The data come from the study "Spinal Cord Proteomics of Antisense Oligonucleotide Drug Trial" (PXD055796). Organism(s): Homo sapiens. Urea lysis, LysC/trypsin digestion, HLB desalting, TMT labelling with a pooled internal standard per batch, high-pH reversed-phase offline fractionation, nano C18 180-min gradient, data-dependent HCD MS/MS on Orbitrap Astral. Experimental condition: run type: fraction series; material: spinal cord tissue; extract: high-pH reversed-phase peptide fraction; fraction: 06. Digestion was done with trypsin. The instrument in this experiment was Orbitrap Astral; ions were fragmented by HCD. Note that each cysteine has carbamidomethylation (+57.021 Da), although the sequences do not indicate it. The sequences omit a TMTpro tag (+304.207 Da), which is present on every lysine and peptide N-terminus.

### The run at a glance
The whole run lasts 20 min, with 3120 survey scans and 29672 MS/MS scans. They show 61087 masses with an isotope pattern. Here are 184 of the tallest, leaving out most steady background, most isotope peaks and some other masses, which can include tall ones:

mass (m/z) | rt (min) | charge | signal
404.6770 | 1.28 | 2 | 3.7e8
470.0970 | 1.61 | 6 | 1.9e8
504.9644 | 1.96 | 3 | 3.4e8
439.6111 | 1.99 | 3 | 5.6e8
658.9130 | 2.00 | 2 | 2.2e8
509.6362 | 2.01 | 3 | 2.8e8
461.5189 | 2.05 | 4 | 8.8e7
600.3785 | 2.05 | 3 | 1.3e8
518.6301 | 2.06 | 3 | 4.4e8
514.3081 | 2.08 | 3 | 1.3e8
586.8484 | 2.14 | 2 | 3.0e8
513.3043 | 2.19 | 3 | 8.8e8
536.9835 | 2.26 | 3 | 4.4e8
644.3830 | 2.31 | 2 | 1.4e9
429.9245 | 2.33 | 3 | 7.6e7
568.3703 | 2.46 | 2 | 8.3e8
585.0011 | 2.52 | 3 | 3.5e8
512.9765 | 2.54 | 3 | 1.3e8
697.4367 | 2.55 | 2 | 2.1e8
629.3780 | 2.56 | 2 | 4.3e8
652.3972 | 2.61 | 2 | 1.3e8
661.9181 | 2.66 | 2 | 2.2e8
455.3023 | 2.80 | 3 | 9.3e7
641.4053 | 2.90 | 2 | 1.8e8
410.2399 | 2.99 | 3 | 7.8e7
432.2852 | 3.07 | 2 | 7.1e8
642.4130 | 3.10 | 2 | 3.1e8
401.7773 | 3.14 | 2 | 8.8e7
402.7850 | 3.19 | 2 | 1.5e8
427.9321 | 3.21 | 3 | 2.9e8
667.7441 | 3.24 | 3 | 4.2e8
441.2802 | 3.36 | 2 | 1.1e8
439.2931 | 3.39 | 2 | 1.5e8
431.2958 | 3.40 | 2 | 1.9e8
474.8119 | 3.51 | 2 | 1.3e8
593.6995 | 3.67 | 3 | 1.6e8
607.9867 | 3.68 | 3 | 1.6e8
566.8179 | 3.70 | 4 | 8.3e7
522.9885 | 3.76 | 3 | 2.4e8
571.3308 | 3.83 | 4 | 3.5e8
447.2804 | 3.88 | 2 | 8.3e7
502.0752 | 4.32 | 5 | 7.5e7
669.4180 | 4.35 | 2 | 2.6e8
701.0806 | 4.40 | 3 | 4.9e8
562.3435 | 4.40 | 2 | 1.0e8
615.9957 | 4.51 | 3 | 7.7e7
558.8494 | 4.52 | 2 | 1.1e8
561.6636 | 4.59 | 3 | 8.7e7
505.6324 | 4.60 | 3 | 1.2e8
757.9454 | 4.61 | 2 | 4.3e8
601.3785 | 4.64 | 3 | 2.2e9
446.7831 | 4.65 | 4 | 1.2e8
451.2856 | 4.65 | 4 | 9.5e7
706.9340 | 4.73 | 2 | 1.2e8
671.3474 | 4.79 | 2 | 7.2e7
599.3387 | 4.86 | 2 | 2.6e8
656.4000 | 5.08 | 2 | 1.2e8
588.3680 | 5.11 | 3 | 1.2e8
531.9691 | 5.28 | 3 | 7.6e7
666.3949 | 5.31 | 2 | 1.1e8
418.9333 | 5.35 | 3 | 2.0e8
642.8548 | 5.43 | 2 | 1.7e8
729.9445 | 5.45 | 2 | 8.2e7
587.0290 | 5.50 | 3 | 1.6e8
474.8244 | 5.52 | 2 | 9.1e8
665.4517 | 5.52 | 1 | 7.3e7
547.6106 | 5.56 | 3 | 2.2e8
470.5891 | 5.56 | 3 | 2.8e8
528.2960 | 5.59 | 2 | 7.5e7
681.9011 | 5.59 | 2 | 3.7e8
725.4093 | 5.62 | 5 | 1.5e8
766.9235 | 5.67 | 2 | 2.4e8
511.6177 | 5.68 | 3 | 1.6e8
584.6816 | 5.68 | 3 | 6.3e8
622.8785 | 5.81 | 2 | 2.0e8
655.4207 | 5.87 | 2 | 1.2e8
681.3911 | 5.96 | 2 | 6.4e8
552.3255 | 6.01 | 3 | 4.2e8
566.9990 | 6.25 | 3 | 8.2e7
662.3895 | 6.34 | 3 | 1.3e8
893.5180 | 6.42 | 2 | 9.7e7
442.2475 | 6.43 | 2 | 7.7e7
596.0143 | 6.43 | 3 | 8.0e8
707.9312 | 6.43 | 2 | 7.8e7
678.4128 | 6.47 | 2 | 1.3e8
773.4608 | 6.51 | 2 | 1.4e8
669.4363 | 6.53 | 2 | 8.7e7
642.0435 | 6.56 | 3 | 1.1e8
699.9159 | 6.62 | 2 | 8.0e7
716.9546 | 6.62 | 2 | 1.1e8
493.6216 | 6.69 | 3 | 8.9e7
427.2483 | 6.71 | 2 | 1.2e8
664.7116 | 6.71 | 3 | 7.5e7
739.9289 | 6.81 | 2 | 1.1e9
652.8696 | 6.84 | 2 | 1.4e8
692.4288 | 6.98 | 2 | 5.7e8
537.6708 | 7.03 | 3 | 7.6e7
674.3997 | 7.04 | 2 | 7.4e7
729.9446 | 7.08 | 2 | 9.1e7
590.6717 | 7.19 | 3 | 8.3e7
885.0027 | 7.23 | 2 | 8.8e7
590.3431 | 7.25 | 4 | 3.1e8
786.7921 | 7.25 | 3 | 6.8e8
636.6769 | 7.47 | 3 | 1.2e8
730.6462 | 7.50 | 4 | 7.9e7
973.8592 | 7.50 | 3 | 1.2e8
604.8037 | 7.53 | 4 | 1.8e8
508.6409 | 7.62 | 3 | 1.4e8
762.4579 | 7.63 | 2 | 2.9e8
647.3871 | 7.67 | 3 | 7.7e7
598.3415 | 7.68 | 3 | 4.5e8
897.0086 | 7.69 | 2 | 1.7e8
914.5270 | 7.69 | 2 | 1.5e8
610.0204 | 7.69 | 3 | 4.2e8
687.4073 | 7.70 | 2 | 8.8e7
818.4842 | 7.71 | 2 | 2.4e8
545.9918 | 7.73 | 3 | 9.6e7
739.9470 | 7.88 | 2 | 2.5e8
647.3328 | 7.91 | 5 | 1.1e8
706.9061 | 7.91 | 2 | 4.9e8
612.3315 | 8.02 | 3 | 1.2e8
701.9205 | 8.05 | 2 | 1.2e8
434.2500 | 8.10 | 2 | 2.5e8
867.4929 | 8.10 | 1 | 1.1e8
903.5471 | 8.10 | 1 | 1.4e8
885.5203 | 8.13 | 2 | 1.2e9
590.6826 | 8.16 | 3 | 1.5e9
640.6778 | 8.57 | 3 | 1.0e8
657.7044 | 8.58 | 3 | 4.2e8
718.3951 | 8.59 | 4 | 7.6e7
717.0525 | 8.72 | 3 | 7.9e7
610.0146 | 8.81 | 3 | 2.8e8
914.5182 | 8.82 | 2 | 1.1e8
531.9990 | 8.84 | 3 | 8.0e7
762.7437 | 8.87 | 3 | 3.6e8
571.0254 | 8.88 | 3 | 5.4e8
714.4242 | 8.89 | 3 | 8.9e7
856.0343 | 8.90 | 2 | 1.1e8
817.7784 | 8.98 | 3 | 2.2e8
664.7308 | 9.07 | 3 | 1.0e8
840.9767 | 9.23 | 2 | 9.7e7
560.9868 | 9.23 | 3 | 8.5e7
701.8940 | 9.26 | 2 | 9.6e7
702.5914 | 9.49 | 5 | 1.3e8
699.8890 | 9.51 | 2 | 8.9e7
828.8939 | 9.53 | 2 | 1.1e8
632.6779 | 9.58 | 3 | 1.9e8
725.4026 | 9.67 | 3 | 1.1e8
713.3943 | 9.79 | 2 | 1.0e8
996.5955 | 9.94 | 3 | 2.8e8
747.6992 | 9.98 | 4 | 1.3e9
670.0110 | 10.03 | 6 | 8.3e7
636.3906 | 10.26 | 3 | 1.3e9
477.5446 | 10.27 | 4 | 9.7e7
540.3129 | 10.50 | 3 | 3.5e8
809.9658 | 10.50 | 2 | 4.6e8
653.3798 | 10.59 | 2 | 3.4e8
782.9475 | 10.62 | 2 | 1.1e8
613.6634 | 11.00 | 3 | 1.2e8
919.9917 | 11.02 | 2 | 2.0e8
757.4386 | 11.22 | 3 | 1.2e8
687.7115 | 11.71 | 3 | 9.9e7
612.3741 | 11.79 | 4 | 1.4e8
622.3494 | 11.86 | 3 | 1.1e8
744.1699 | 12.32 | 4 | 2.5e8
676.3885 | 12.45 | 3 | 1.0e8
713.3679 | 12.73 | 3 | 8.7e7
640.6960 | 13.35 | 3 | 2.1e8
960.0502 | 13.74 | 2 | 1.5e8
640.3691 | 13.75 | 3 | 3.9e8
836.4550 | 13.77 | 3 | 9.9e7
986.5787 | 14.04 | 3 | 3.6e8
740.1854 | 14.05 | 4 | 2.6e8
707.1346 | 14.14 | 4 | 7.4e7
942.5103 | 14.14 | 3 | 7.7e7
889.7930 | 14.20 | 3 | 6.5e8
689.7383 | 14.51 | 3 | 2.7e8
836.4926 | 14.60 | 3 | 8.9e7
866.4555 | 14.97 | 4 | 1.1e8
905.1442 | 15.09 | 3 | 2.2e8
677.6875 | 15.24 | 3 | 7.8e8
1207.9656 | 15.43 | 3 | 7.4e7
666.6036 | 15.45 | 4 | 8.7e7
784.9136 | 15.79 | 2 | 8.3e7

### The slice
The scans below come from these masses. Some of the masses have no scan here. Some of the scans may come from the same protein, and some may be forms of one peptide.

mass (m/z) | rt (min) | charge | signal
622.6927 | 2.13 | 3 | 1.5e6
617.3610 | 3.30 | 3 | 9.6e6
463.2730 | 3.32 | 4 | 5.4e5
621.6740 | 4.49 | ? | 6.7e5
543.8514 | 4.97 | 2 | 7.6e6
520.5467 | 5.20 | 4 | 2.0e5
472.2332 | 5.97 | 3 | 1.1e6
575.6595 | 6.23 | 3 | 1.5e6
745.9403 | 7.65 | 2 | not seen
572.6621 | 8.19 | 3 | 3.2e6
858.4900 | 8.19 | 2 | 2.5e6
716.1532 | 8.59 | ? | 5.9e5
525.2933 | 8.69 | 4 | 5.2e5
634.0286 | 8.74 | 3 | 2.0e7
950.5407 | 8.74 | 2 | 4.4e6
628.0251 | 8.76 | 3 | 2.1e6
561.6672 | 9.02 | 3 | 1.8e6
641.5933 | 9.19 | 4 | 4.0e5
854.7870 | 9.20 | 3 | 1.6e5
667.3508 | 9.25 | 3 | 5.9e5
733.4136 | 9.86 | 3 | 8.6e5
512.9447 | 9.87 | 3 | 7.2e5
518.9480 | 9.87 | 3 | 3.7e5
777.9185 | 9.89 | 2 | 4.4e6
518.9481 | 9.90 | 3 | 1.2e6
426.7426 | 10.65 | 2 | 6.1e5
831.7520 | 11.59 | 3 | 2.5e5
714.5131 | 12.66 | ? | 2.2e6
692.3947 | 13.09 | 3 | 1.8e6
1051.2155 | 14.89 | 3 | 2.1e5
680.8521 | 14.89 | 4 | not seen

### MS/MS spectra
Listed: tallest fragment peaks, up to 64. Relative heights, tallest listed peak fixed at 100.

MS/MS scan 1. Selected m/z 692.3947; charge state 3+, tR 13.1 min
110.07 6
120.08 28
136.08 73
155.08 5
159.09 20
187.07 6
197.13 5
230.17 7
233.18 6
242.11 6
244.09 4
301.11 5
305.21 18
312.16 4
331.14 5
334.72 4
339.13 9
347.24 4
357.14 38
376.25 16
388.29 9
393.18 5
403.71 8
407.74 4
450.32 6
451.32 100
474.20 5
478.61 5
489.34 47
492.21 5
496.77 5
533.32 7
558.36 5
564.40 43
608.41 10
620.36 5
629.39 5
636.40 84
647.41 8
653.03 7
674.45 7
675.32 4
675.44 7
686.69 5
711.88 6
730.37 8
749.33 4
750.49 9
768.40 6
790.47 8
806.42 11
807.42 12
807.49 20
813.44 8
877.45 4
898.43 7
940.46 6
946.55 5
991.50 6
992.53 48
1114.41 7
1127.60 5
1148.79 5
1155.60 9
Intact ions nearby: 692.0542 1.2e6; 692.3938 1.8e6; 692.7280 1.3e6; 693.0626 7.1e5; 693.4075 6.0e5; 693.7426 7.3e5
Peak labels: 451.32: y1, 636.40: b3, 136.08: Imm-Y, 992.53: b7, 489.34: b2, 564.40: y2, 357.14: int PGSD, 120.08: Imm-F, 807.49: y4, 305.21: cleaved tag, 376.25: b1, 608.41: a3, 1155.60: b8, 675.44: y3-NH3, 674.45: y3-H2O, 711.88: y10-NH3^2, 242.11: int PGS, 155.08: int PG, 1127.60: a8, 244.09: int DQ
Suggested sequence: ALFPGSDYIDQLK
Posterior probability: 99%
Also possible: none

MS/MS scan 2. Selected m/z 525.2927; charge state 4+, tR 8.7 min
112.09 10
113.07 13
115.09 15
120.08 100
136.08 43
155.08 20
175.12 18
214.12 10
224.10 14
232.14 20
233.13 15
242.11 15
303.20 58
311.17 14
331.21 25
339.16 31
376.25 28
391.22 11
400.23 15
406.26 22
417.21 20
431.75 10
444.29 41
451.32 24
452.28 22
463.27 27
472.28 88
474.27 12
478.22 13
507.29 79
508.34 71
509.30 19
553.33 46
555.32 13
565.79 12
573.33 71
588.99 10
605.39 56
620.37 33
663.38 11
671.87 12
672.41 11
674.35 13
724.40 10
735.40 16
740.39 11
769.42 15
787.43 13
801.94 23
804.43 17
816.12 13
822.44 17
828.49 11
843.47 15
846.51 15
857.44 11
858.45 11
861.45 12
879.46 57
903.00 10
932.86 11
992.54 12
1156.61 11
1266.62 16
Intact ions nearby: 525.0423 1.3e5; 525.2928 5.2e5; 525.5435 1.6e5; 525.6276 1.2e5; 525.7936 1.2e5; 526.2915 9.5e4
Peak labels: 472.28: y7^2, 507.29: b2, 508.34: y2, 303.20: y3^2, 879.46: b6, 605.39: y3, 136.08: Imm-Y, 620.37: b3, 339.16: int PPGS, 376.25: b1, 463.27: y7-H2O^2, 451.32: y1, 155.08: int PG, 804.43: b5-H2O, 822.44: b5, 735.40: b4, 242.11: int PGS, 846.51: y6, 224.10: int PGS-H2O, 787.43: y13-H2O^2, 992.54: b7, 861.45: b6-H2O, 828.49: y6-H2O
Suggested sequence: AMLDSGIYPPGSPGK
Posterior probability: 99%
Also possible: none

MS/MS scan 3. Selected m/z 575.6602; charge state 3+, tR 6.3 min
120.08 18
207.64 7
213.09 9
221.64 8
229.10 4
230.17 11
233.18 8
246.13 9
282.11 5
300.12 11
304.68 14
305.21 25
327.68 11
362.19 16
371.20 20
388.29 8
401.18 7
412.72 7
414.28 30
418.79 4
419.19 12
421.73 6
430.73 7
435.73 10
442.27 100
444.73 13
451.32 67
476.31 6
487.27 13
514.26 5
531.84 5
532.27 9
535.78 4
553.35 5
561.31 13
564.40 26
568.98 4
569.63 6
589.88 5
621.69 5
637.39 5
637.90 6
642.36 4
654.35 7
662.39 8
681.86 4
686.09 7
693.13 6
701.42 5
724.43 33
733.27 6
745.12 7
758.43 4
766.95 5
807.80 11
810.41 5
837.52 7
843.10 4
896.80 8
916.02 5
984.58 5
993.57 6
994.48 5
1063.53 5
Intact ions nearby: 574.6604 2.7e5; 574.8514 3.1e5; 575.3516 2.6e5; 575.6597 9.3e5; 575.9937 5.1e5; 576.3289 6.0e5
Peak labels: 442.27: b1, 451.32: y1, 724.43: y3, 414.28: a1, 564.40: y2, 305.21: cleaved tag, 371.20: b4^2, 120.08: Imm-F, 362.19: b4-H2O^2, 444.73: b5^2, 300.12: int PN[Deamidated]S, 327.68: b3^2, 435.73: b5-H2O^2, 213.09: int PN[Deamidated], 221.64: b1^2, 837.52: y4, 654.35: b3, 984.58: y5, 282.11: int PN[Deamidated]S-H2O, 642.36: y8^2
Suggested sequence: HPN[Deamidated]SFICLK
Posterior probability: 95%
Also possible: none

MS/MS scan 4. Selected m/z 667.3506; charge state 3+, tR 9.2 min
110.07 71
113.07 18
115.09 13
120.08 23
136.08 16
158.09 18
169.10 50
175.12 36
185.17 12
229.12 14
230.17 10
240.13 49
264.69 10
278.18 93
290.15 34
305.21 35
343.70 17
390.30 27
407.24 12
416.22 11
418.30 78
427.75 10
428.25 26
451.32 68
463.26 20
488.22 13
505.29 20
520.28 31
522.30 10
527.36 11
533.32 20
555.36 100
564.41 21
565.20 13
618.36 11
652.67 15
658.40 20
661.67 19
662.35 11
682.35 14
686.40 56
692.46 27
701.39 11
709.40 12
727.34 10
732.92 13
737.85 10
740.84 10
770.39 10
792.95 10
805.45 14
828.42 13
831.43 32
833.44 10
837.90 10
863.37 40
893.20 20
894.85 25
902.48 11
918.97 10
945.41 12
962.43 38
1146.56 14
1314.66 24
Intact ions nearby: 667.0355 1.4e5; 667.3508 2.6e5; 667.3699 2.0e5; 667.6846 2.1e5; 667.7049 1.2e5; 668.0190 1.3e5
Peak labels: 555.36: b2, 278.18: b2^2, 418.30: b1, 110.07: Imm-H, 686.40: b3, 169.10: int PA, 240.13: int PAA, 863.37: y7, 962.43: y8, 175.12: y1, 305.21: cleaved tag, 290.15: y2, 390.30: a1, 658.40: a3, 463.26: b6^2, 661.67: prec-NH3^3, 158.09: y1-NH3, 343.70: b3^2, 1146.56: y10, 565.20: y4, 945.41: y8-NH3, 527.36: a2, 427.75: b5^2
Suggested sequence: IHMPAALVANLCDDR
Posterior probability: 99%
Also possible: none

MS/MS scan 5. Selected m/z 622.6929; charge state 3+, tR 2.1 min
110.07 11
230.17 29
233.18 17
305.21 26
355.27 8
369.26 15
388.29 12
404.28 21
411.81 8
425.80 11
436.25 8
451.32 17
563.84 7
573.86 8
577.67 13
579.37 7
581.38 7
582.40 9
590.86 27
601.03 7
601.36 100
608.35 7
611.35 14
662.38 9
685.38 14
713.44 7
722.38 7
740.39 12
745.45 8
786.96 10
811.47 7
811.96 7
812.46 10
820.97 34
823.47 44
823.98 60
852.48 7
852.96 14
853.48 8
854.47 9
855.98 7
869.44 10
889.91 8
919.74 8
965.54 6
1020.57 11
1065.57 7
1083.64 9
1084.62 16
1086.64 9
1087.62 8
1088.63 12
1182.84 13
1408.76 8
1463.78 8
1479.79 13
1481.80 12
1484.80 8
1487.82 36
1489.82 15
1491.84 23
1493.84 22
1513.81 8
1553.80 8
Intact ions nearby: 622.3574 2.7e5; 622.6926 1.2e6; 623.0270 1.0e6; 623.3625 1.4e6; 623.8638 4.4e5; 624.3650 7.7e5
Peak labels: 601.36: prec-CH4SO^3, 305.21: cleaved tag, 451.32: y1, 369.26: b1^2, 611.35: y2, 740.39: y3, 425.80: b2^2, 869.44: y4, 722.38: y3-H2O, 563.84: b4^2
Suggested sequence: KLM[Oxidation]EECK
Posterior probability: 90%
Also possible: none

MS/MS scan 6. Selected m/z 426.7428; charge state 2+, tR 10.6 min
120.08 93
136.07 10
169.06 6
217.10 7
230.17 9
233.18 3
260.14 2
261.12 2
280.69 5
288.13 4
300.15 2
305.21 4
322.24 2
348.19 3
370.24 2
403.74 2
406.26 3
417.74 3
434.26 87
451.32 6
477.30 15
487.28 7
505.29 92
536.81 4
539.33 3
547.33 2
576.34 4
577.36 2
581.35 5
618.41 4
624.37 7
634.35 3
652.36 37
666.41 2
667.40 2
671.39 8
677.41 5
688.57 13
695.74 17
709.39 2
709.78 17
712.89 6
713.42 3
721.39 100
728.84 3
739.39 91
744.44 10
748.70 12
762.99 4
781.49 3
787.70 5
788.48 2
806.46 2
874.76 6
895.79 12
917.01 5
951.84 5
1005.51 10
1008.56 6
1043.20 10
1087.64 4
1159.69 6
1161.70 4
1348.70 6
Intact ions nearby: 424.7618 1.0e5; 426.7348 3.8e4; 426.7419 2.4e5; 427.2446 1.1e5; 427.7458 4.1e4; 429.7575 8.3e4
Peak labels: none
Suggested sequence: none found

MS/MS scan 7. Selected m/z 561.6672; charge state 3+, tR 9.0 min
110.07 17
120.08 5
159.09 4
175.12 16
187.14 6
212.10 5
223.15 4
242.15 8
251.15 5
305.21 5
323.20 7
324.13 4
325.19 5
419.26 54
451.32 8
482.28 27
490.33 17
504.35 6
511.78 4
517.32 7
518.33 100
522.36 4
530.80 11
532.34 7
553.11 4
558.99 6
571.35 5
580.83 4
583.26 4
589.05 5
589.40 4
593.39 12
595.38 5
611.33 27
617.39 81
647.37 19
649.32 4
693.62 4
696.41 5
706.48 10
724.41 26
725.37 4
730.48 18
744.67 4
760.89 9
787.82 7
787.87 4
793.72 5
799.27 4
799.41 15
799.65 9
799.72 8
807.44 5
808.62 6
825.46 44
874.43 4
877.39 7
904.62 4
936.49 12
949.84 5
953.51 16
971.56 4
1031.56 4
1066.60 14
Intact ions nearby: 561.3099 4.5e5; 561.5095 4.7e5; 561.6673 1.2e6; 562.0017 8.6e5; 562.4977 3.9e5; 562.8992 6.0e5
Peak labels: 518.33: b2, 617.39: b3, 419.26: b1, 825.46: y7, 611.33: y5, 482.28: y4, 724.41: y6, 730.48: b4, 490.33: a2, 110.07: Imm-H, 175.12: y1, 953.51: y8, 1066.60: y9, 936.49: y8-NH3, 242.15: int LQ, 807.44: y7-H2O, 251.15: int HL, 305.21: cleaved tag, 589.40: a3, 324.13: int EGH, 223.15: int HL-CO
Suggested sequence: NVVLQTLEGHLR
Posterior probability: 99%
Also possible: none

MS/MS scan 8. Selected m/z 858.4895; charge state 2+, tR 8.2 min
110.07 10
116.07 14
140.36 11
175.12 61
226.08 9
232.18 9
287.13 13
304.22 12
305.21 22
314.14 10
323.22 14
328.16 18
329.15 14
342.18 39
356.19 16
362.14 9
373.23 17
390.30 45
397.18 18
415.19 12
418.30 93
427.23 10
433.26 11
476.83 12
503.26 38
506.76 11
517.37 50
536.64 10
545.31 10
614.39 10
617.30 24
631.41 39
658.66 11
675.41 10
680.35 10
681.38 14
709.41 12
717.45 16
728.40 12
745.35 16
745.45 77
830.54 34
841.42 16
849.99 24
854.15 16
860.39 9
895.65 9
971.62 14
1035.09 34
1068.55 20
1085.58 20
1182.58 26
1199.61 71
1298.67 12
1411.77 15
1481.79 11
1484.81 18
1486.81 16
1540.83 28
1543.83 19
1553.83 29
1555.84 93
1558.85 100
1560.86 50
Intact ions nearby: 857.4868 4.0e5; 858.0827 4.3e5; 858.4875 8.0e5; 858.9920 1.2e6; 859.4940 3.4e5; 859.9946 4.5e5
Peak labels: 418.30: b1, 745.45: b4, 1199.61: y10, 175.12: y1, 517.37: b2, 390.30: a1, 631.41: b3, 342.18: int NNI, 503.26: y4, 1182.58: y10-NH3, 617.30: y5, 305.21: cleaved tag, 1068.55: y9-NH3, 1085.58: y9, 328.16: int VNN, 745.35: y6, 841.42: y7-NH3, 356.19: int LQN, 329.15: int AQE, 971.62: b6, 287.13: y2-NH3, 1298.67: y11, 415.19: y3-NH3, 427.23: int LQNA, 314.14: int QNA
Suggested sequence: LVNNILQNAQER
Posterior probability: 99%
Also possible: none

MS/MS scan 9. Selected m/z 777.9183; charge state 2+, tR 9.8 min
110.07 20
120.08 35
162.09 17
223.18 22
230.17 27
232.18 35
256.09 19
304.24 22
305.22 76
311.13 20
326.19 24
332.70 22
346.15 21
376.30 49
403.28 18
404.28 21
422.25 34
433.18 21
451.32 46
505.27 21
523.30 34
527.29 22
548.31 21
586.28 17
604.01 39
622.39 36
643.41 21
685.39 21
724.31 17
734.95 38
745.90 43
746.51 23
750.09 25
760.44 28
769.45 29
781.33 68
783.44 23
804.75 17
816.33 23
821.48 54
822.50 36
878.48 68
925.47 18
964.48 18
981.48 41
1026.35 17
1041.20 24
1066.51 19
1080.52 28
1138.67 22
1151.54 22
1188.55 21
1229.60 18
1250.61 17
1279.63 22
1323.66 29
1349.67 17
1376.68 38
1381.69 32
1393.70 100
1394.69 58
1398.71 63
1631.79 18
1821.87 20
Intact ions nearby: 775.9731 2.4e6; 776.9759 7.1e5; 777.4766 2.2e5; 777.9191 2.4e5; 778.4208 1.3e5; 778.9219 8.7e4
Peak labels: 305.22: cleaved tag, 781.33: y7, 376.30: a1, 1080.52: y10, 1151.54: y11, 346.15: y3-NH3, 643.41: b4-H2O, 404.28: b1, 724.31: y6
Suggested sequence: VASVLGTMEMGR
Posterior probability: 90%
Also possible: none

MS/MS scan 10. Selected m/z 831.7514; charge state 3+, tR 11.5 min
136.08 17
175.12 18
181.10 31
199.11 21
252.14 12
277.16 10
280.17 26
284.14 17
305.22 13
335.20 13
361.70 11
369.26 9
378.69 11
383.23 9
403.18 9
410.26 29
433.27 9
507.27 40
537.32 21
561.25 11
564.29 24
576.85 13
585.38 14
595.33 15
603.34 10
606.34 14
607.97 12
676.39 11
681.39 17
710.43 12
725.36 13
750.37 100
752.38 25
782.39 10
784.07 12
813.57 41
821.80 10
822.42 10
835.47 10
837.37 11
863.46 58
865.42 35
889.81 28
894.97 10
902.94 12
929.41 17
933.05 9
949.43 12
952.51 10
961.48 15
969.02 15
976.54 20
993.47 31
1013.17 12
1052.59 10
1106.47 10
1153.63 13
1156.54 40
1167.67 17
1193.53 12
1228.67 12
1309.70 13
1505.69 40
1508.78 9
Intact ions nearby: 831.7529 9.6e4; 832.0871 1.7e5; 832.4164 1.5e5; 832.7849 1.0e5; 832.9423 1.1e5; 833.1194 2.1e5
Peak labels: 750.37: b4, 863.46: b5, 507.27: b2, 1156.54: y10-CH4SO, 865.42: y8-CH4SO, 993.47: y9-CH4SO, 564.29: b3, 976.54: b6, 175.12: y1, 929.41: y8, 136.08: Imm-Y, 725.36: y6, 305.22: cleaved tag
Suggested sequence: SN[Deamidated]GWILPTVYQGM[Oxidation]YNATTR
Posterior probability: 85%
Also possible: none

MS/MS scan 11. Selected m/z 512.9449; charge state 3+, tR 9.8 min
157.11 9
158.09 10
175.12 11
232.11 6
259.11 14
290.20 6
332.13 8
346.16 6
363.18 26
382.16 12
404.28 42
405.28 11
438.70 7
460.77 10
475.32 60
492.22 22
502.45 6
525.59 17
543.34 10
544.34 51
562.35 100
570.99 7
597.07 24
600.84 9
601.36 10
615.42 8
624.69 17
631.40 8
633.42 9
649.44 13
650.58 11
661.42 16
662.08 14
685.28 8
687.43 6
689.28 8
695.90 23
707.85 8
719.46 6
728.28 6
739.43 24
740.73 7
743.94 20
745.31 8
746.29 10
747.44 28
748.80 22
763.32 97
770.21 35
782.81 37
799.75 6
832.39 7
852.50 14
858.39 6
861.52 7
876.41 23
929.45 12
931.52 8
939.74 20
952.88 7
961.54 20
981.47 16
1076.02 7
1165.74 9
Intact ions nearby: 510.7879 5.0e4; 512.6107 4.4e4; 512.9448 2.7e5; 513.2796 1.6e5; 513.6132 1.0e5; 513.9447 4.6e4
Peak labels: 562.35: b3, 763.32: y7, 475.32: b2, 544.34: b3-H2O, 404.28: b1, 363.18: y3, 876.41: y8, 492.22: y4, 661.42: b4, 382.16: y7^2, 175.12: y1, 158.09: y1-NH3, 746.29: y7-NH3, 157.11: y1-H2O, 633.42: a4, 745.31: y7-H2O, 438.70: y8^2, 858.39: y8-H2O
Suggested sequence: VASVLGT[Dehydrated]MEMGR
Posterior probability: 85%
Also possible: none

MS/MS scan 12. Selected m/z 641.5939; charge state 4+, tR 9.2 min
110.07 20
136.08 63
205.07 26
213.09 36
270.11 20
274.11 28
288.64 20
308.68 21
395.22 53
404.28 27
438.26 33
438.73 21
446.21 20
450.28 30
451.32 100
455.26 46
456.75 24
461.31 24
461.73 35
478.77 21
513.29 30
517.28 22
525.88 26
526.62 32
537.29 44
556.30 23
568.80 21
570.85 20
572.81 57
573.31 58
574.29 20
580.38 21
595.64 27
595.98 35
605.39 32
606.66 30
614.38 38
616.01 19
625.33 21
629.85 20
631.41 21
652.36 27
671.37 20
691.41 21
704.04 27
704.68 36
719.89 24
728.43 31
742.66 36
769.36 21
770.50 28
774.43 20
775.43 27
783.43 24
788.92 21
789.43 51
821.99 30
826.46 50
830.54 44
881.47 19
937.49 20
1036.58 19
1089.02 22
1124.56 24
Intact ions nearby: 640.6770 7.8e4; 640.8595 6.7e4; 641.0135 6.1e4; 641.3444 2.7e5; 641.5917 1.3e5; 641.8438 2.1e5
Peak labels: 451.32: y1, 136.08: Imm-Y, 573.31: b8^2+i, 572.81: b8^2, 395.22: b4^2, 789.43: b4, 455.26: y5-NH3^2, 537.29: b7^2, 614.38: y2, 728.43: y3, 652.36: b3, 110.07: Imm-H, 671.37: b10-NH3^2
Suggested sequence: AFEHLGNALTYDPTNYK isolated at M+1
Posterior probability: 90%
Also possible: none

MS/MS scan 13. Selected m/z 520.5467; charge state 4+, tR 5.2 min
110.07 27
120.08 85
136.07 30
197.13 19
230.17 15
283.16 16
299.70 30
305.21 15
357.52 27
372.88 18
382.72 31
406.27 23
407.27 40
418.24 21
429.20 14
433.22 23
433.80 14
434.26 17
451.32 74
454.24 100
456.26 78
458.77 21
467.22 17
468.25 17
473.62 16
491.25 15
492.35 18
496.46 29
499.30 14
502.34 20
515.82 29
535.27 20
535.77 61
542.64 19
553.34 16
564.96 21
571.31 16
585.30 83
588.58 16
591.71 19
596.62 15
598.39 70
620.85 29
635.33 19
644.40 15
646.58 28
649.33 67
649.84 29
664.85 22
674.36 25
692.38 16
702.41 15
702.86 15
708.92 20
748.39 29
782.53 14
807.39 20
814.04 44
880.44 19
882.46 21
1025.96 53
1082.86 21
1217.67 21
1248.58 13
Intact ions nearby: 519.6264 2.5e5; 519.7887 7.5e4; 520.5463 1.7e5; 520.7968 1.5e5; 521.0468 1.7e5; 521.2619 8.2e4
Peak labels: 454.24: b6^2, 120.08: Imm-F, 585.30: b8^2, 451.32: y1, 598.39: y2, 649.33: b9^2, 535.77: b7^2, 299.70: y2^2, 136.07: Imm-Y, 110.07: Imm-H, 357.52: b7^3, 433.22: b9^3, 305.21: cleaved tag
Suggested sequence: HGVGHDYVQLAFK
Posterior probability: 99%
Also possible: none

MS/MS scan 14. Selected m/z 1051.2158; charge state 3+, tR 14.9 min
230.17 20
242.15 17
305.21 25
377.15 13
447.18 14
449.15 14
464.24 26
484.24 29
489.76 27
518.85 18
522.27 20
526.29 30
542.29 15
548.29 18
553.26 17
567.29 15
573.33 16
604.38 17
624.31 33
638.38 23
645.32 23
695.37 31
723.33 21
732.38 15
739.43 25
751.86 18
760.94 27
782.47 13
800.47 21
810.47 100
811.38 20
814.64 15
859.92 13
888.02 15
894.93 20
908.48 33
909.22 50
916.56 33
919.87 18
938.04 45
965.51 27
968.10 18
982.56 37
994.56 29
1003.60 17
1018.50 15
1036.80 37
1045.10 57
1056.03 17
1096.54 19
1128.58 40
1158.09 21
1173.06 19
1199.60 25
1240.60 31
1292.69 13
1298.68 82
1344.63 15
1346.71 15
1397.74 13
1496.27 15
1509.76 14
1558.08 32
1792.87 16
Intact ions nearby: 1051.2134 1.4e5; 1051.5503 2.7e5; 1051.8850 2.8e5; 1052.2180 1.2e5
Peak labels: 810.47: b5, 1298.68: y11, 1128.58: y9, 908.48: y7, 994.56: b7, 965.51: y8, 739.43: b4, 305.21: cleaved tag, 1199.60: y10, 638.38: b3, 567.29: y4, 1397.74: y12, 782.47: a5
Suggested sequence: GIYTAPSGLESTCLVVAYGLDIYQTR
Posterior probability: 90%
Also possible: none

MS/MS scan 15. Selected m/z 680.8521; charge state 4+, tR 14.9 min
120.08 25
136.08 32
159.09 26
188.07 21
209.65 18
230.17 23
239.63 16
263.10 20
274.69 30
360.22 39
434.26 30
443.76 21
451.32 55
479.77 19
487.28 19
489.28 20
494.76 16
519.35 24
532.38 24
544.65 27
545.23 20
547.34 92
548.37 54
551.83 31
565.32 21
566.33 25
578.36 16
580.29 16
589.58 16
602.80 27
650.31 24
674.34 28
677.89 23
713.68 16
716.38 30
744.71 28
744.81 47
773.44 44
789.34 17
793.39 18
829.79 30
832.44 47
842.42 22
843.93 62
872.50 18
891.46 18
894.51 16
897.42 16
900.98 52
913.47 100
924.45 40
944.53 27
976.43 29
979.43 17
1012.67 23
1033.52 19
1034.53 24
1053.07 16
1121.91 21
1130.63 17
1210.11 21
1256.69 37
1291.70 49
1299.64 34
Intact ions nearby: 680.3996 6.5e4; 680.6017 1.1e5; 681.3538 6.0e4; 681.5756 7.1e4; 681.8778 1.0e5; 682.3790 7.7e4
Peak labels: 547.34: b2, 843.93: b12^2, 773.44: b4, 924.45: y15^2, 1256.69: b9-NH3, 1299.64: y10, 434.26: b1, 159.09: Imm-W, 120.08: Imm-F, 650.31: y10^2, 519.35: a2, 1034.53: y8+i, 489.28: y4, 1033.52: y8, 872.50: b5, 891.46: b13-H2O^2
Suggested sequence: ELPEVTNSVFHEINMWVSQR isolated at M+1
Posterior probability: 75%
Also possible: none

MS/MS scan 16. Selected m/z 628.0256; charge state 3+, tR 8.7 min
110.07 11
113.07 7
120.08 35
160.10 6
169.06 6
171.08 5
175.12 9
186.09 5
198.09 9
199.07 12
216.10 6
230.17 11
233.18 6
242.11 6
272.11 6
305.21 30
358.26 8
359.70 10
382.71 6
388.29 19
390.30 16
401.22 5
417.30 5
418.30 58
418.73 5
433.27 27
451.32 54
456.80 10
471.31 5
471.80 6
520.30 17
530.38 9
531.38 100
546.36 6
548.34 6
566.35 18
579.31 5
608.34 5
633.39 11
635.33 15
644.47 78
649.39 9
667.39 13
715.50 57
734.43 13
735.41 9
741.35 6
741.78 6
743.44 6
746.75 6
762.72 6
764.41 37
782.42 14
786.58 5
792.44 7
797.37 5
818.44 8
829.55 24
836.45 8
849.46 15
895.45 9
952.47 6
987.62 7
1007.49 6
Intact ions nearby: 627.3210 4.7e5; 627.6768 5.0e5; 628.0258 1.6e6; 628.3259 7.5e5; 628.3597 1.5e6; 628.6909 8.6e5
Peak labels: 531.38: b2, 644.47: b3, 418.30: b1, 715.50: b4, 451.32: y1, 764.41: y4, 305.21: cleaved tag, 829.55: b5, 566.35: y2, 390.30: a1, 667.39: y3, 199.07: int D[Dehydrated]T, 895.45: y5, 198.09: int NT-H2O, 649.39: y3-H2O, 987.62: b7, 216.10: int NT, 548.34: y2-H2O, 382.71: y4^2, 952.47: y6, 186.09: int AN, 171.08: int D[Dehydrated]T-CO
Suggested sequence: ILIANTGMD[Dehydrated]TDK
Posterior probability: 75%
Also possible: ILIANT[Dehydrated]GMDTDK, probability 10%

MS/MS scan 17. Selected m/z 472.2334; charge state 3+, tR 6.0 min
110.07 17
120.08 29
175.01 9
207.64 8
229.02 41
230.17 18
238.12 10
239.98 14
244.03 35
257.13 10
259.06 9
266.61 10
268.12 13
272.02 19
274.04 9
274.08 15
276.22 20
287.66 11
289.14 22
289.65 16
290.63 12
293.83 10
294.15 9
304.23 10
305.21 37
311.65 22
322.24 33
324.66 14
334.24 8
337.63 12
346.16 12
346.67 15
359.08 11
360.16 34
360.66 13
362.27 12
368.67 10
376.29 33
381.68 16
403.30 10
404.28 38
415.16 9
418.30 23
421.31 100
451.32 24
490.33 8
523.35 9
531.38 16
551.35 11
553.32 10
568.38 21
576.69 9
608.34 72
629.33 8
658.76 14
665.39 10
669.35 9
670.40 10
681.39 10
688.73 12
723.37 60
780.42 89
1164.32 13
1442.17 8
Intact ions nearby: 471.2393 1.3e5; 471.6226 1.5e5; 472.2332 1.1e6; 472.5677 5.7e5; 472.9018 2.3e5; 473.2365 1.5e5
Peak labels: none
Suggested sequence: no confident match

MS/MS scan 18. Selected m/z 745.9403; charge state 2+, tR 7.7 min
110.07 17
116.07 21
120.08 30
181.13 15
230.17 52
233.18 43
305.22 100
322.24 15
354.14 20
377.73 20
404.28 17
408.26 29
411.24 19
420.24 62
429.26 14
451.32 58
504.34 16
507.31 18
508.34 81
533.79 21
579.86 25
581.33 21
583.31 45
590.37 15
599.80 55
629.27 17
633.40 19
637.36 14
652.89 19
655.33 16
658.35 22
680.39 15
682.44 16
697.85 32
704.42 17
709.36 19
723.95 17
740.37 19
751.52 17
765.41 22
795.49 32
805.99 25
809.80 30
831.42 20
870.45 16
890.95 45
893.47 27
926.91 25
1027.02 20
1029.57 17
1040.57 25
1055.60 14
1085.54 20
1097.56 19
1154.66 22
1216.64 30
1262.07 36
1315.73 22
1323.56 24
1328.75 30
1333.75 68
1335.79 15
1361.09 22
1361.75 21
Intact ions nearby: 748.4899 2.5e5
Peak labels: 305.22: cleaved tag, 508.34: y2, 420.24: b1, 451.32: y1, 583.31: b2, 795.49: y5, 765.41: b4-H2O, 870.45: b5
Suggested sequence: DYLSSLGK
Posterior probability: 99%
Also possible: none

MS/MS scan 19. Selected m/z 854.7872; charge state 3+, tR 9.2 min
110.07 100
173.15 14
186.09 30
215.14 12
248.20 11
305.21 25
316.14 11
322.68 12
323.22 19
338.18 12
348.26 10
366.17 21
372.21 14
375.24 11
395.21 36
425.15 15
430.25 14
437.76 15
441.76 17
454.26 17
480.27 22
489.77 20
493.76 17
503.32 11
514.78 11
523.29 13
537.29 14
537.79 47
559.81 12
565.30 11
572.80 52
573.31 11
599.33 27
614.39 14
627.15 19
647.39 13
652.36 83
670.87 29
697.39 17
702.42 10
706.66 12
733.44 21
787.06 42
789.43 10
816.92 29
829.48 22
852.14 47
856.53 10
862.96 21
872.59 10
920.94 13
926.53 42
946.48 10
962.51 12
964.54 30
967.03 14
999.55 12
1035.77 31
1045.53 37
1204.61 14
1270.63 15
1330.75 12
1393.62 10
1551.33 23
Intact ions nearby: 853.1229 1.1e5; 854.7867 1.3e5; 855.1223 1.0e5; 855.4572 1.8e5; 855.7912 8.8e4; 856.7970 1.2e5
Peak labels: 110.07: Imm-H, 652.36: b3, 572.80: b8^2, 926.53: y5, 395.21: b4^2, 670.87: b10-H2O^2, 305.21: cleaved tag, 480.27: b6^2, 829.48: y4, 1204.61: y7, 614.39: y2, 537.29: b7^2, 348.26: a1, 789.43: b4
Suggested sequence: AFEHLGNALTYDPTNYK
Posterior probability: 99%
Also possible: none

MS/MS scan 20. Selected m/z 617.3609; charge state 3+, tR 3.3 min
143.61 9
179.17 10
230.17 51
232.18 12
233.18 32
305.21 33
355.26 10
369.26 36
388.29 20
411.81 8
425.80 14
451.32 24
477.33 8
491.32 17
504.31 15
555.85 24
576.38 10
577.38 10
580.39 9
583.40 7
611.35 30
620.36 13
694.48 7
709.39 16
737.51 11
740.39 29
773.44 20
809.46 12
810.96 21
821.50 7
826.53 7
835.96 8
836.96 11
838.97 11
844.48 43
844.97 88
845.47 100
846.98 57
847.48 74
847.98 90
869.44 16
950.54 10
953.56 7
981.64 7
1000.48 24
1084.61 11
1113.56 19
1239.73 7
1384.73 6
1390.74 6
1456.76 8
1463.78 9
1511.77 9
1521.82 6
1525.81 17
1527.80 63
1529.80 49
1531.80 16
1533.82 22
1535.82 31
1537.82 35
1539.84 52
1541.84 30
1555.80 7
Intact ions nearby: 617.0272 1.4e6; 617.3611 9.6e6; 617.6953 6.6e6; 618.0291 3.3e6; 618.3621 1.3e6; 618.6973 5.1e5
Relative to scan 5, the neutral mass is about 16.00 Da lighter. Recurring here: scan 5's b1^2, b2^2, y1, y2, y3 and y4. Shifted by that mass, divided by the ion's charge: that scan's b4^2 to 555.85.
Peak labels: 369.26: b1^2, 305.21: cleaved tag, 611.35: y2, 740.39: y3, 1000.48: y5, 555.85: b4^2, 451.32: y1, 1113.56: y6, 491.32: b3^2, 869.44: y4, 425.80: b2^2, 620.36: b5^2, 737.51: b1, 1239.73: b5, 981.64: b3
Suggested sequence: KLMEECK
Posterior probability: 99%
Also possible: none

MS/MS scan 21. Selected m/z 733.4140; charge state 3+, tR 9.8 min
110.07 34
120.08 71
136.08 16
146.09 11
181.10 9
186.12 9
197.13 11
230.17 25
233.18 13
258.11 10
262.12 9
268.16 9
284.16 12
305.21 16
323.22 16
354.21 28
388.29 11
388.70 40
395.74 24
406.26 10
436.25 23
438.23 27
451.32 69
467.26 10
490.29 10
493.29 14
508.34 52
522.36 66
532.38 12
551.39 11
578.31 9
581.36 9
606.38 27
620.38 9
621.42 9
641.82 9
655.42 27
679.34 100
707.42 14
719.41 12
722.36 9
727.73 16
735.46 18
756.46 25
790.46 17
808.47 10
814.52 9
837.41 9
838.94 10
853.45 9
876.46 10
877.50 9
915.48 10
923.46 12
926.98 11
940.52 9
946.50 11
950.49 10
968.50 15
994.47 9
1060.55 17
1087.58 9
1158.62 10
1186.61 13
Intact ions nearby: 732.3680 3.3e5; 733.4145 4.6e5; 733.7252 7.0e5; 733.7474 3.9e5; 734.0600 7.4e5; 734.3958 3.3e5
Peak labels: 679.34: b4, 120.08: Imm-F, 451.32: y1, 522.36: y2, 436.25: b1, 735.46: y4, 305.21: cleaved tag, 727.73: prec-NH3^3, 946.50: b7, 838.94: b13^2, 268.16: int PVA, 621.42: y3
Suggested sequence: MAGDPVAN[Deamidated]VRFNVAK
Posterior probability: 50%
Also possible: MAGDPVANVRFN[Deamidated]VAK, probability 40%

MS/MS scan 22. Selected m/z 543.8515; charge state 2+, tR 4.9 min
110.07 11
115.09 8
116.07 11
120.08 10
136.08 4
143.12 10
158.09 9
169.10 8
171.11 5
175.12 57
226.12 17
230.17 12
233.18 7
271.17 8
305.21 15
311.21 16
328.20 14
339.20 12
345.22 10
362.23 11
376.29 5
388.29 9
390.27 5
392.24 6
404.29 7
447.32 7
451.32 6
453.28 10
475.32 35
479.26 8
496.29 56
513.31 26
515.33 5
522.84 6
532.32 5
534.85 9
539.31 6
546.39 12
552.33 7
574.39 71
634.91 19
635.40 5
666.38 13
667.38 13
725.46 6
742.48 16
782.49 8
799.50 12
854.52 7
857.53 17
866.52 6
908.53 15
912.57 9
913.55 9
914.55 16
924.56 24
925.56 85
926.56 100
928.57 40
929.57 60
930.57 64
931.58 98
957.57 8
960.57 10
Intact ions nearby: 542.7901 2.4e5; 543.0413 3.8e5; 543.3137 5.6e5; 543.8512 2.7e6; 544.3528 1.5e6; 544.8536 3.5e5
Peak labels: 574.39: b3, 175.12: y1, 496.29: y5-NH3, 475.32: b2, 513.31: y5, 226.12: int PAG, 742.48: b5, 305.21: cleaved tag, 328.20: y3-NH3, 799.50: b6, 546.39: a3, 339.20: int PAGI, 362.23: b1, 345.22: y3, 534.85: prec-H2O^2, 158.09: y1-NH3, 912.57: b7, 271.17: y2-NH3, 447.32: a2, 725.46: y7
Suggested sequence: GLVPAGIR
Posterior probability: 95%
Also possible: none

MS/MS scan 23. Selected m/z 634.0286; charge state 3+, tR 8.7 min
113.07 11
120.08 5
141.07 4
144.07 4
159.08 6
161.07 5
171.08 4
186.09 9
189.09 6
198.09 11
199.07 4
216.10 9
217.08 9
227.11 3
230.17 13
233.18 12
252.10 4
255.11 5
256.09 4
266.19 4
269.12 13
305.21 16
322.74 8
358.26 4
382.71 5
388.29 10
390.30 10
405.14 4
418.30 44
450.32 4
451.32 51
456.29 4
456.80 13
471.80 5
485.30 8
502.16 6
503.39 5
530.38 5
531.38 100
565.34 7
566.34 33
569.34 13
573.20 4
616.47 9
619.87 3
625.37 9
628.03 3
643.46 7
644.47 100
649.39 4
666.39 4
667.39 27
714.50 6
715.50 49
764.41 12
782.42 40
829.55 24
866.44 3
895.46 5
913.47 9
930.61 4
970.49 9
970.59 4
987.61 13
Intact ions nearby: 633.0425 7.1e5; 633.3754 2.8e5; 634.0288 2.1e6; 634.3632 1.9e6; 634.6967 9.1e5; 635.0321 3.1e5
Peak labels: 531.38: b2, 644.47: b3, 451.32: y1, 715.50: b4, 418.30: b1, 782.42: y4, 566.34: y2, 667.39: y3, 829.55: b5, 305.21: cleaved tag, 987.61: b7, 764.41: y4-H2O, 198.09: int NT-H2O, 390.30: a1, 913.47: y5, 616.47: a3, 186.09: int AN, 217.08: int DT, 970.49: y6, 216.10: int NT, 159.08: int TG, 189.09: int DT-CO, 503.39: a2, 382.71: y4-H2O^2, 895.46: y5-H2O, 141.07: int TG-H2O, 970.59: b7-NH3, 199.07: int DT-H2O, 649.39: y3-H2O, 405.14: int TGMD, 628.03: prec-H2O^3
Suggested sequence: ILIANTGMDTDK
Posterior probability: 99%
Also possible: none

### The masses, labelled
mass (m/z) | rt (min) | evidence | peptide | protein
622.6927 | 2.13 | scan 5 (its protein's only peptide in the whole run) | KLM[Oxidation]EECK | VAPA (rests on one peptide)
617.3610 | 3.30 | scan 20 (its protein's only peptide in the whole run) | KLMEECK | VAPA (rests on one peptide)
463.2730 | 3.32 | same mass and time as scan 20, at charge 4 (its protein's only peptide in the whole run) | KLMEECK | VAPA (rests on one peptide)
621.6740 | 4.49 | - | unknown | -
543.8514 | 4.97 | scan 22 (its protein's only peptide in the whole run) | GLVPAGIR | SLC25A10 (rests on one peptide)
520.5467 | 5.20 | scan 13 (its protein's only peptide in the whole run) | HGVGHDYVQLAFK | PGM2L1 (rests on one peptide)
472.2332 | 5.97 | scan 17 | unknown | -
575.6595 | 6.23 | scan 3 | HPN[Deamidated]SFICLK | OGN
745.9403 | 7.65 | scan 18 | DYLSSLGK | FLOT2
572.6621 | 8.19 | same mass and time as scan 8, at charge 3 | LVNNILQNAQER | SNAPIN
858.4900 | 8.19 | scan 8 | LVNNILQNAQER | SNAPIN
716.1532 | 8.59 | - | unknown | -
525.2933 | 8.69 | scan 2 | AMLDSGIYPPGSPGK | SNAPIN
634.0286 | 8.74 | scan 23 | ILIANTGMDTDK | CCT2
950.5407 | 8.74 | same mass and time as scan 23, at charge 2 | ILIANTGMDTDK | CCT2
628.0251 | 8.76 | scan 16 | ILIANTGMD[Dehydrated]TDK (site uncertain) | CCT2
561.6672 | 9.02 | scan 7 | NVVLQTLEGHLR | FLOT2
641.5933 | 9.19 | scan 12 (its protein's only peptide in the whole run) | AFEHLGNALTYDPTNYK isolated at M+1 | BBS4 (rests on one peptide)
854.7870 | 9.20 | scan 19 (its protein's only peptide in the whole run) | AFEHLGNALTYDPTNYK | BBS4 (rests on one peptide)
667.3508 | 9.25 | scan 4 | IHMPAALVANLCDDR | CHDH
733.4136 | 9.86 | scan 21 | MAGDPVAN[Deamidated]VRFNVAK (uncertain) | PPP2R1A
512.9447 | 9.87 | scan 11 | VASVLGT[Dehydrated]MEMGR | AKR7A2
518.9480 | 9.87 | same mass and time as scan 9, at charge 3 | VASVLGTMEMGR | AKR7A2
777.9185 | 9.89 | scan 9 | VASVLGTMEMGR | AKR7A2
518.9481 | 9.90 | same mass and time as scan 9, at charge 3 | VASVLGTMEMGR | AKR7A2
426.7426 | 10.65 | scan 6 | unknown | -
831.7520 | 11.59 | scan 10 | SN[Deamidated]GWILPTVYQGM[Oxidation]YNATTR | AKR7A2
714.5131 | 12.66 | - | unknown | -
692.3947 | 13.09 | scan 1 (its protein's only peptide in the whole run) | ALFPGSDYIDQLK | MAPK11 (rests on one peptide)
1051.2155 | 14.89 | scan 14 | GIYTAPSGLESTCLVVAYGLDIYQTR | EMC1
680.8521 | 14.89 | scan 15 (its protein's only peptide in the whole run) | ELPEVTNSVFHEINMWVSQR isolated at M+1 (uncertain) | MGLL, if the peptide is right (rests on one peptide)

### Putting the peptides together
- Scans 2 and 8: 2 peptides of SNARE-associated protein Snapin (SNAPIN, O95295). These scans cover residues 94-105 and 122-136 of its 136 residues.
- Scans 7 and 18: 2 peptides of Flotillin-2 (FLOT2, Q14254). These scans cover residues 101-112 and 162-169 of its 428 residues.
- Scans 9, 10 and 11: 2 peptides of Aflatoxin B1 aldehyde reductase member 2 (AKR7A2, O43488). These scans cover residues 38-49 and 187-205 of its 359 residues.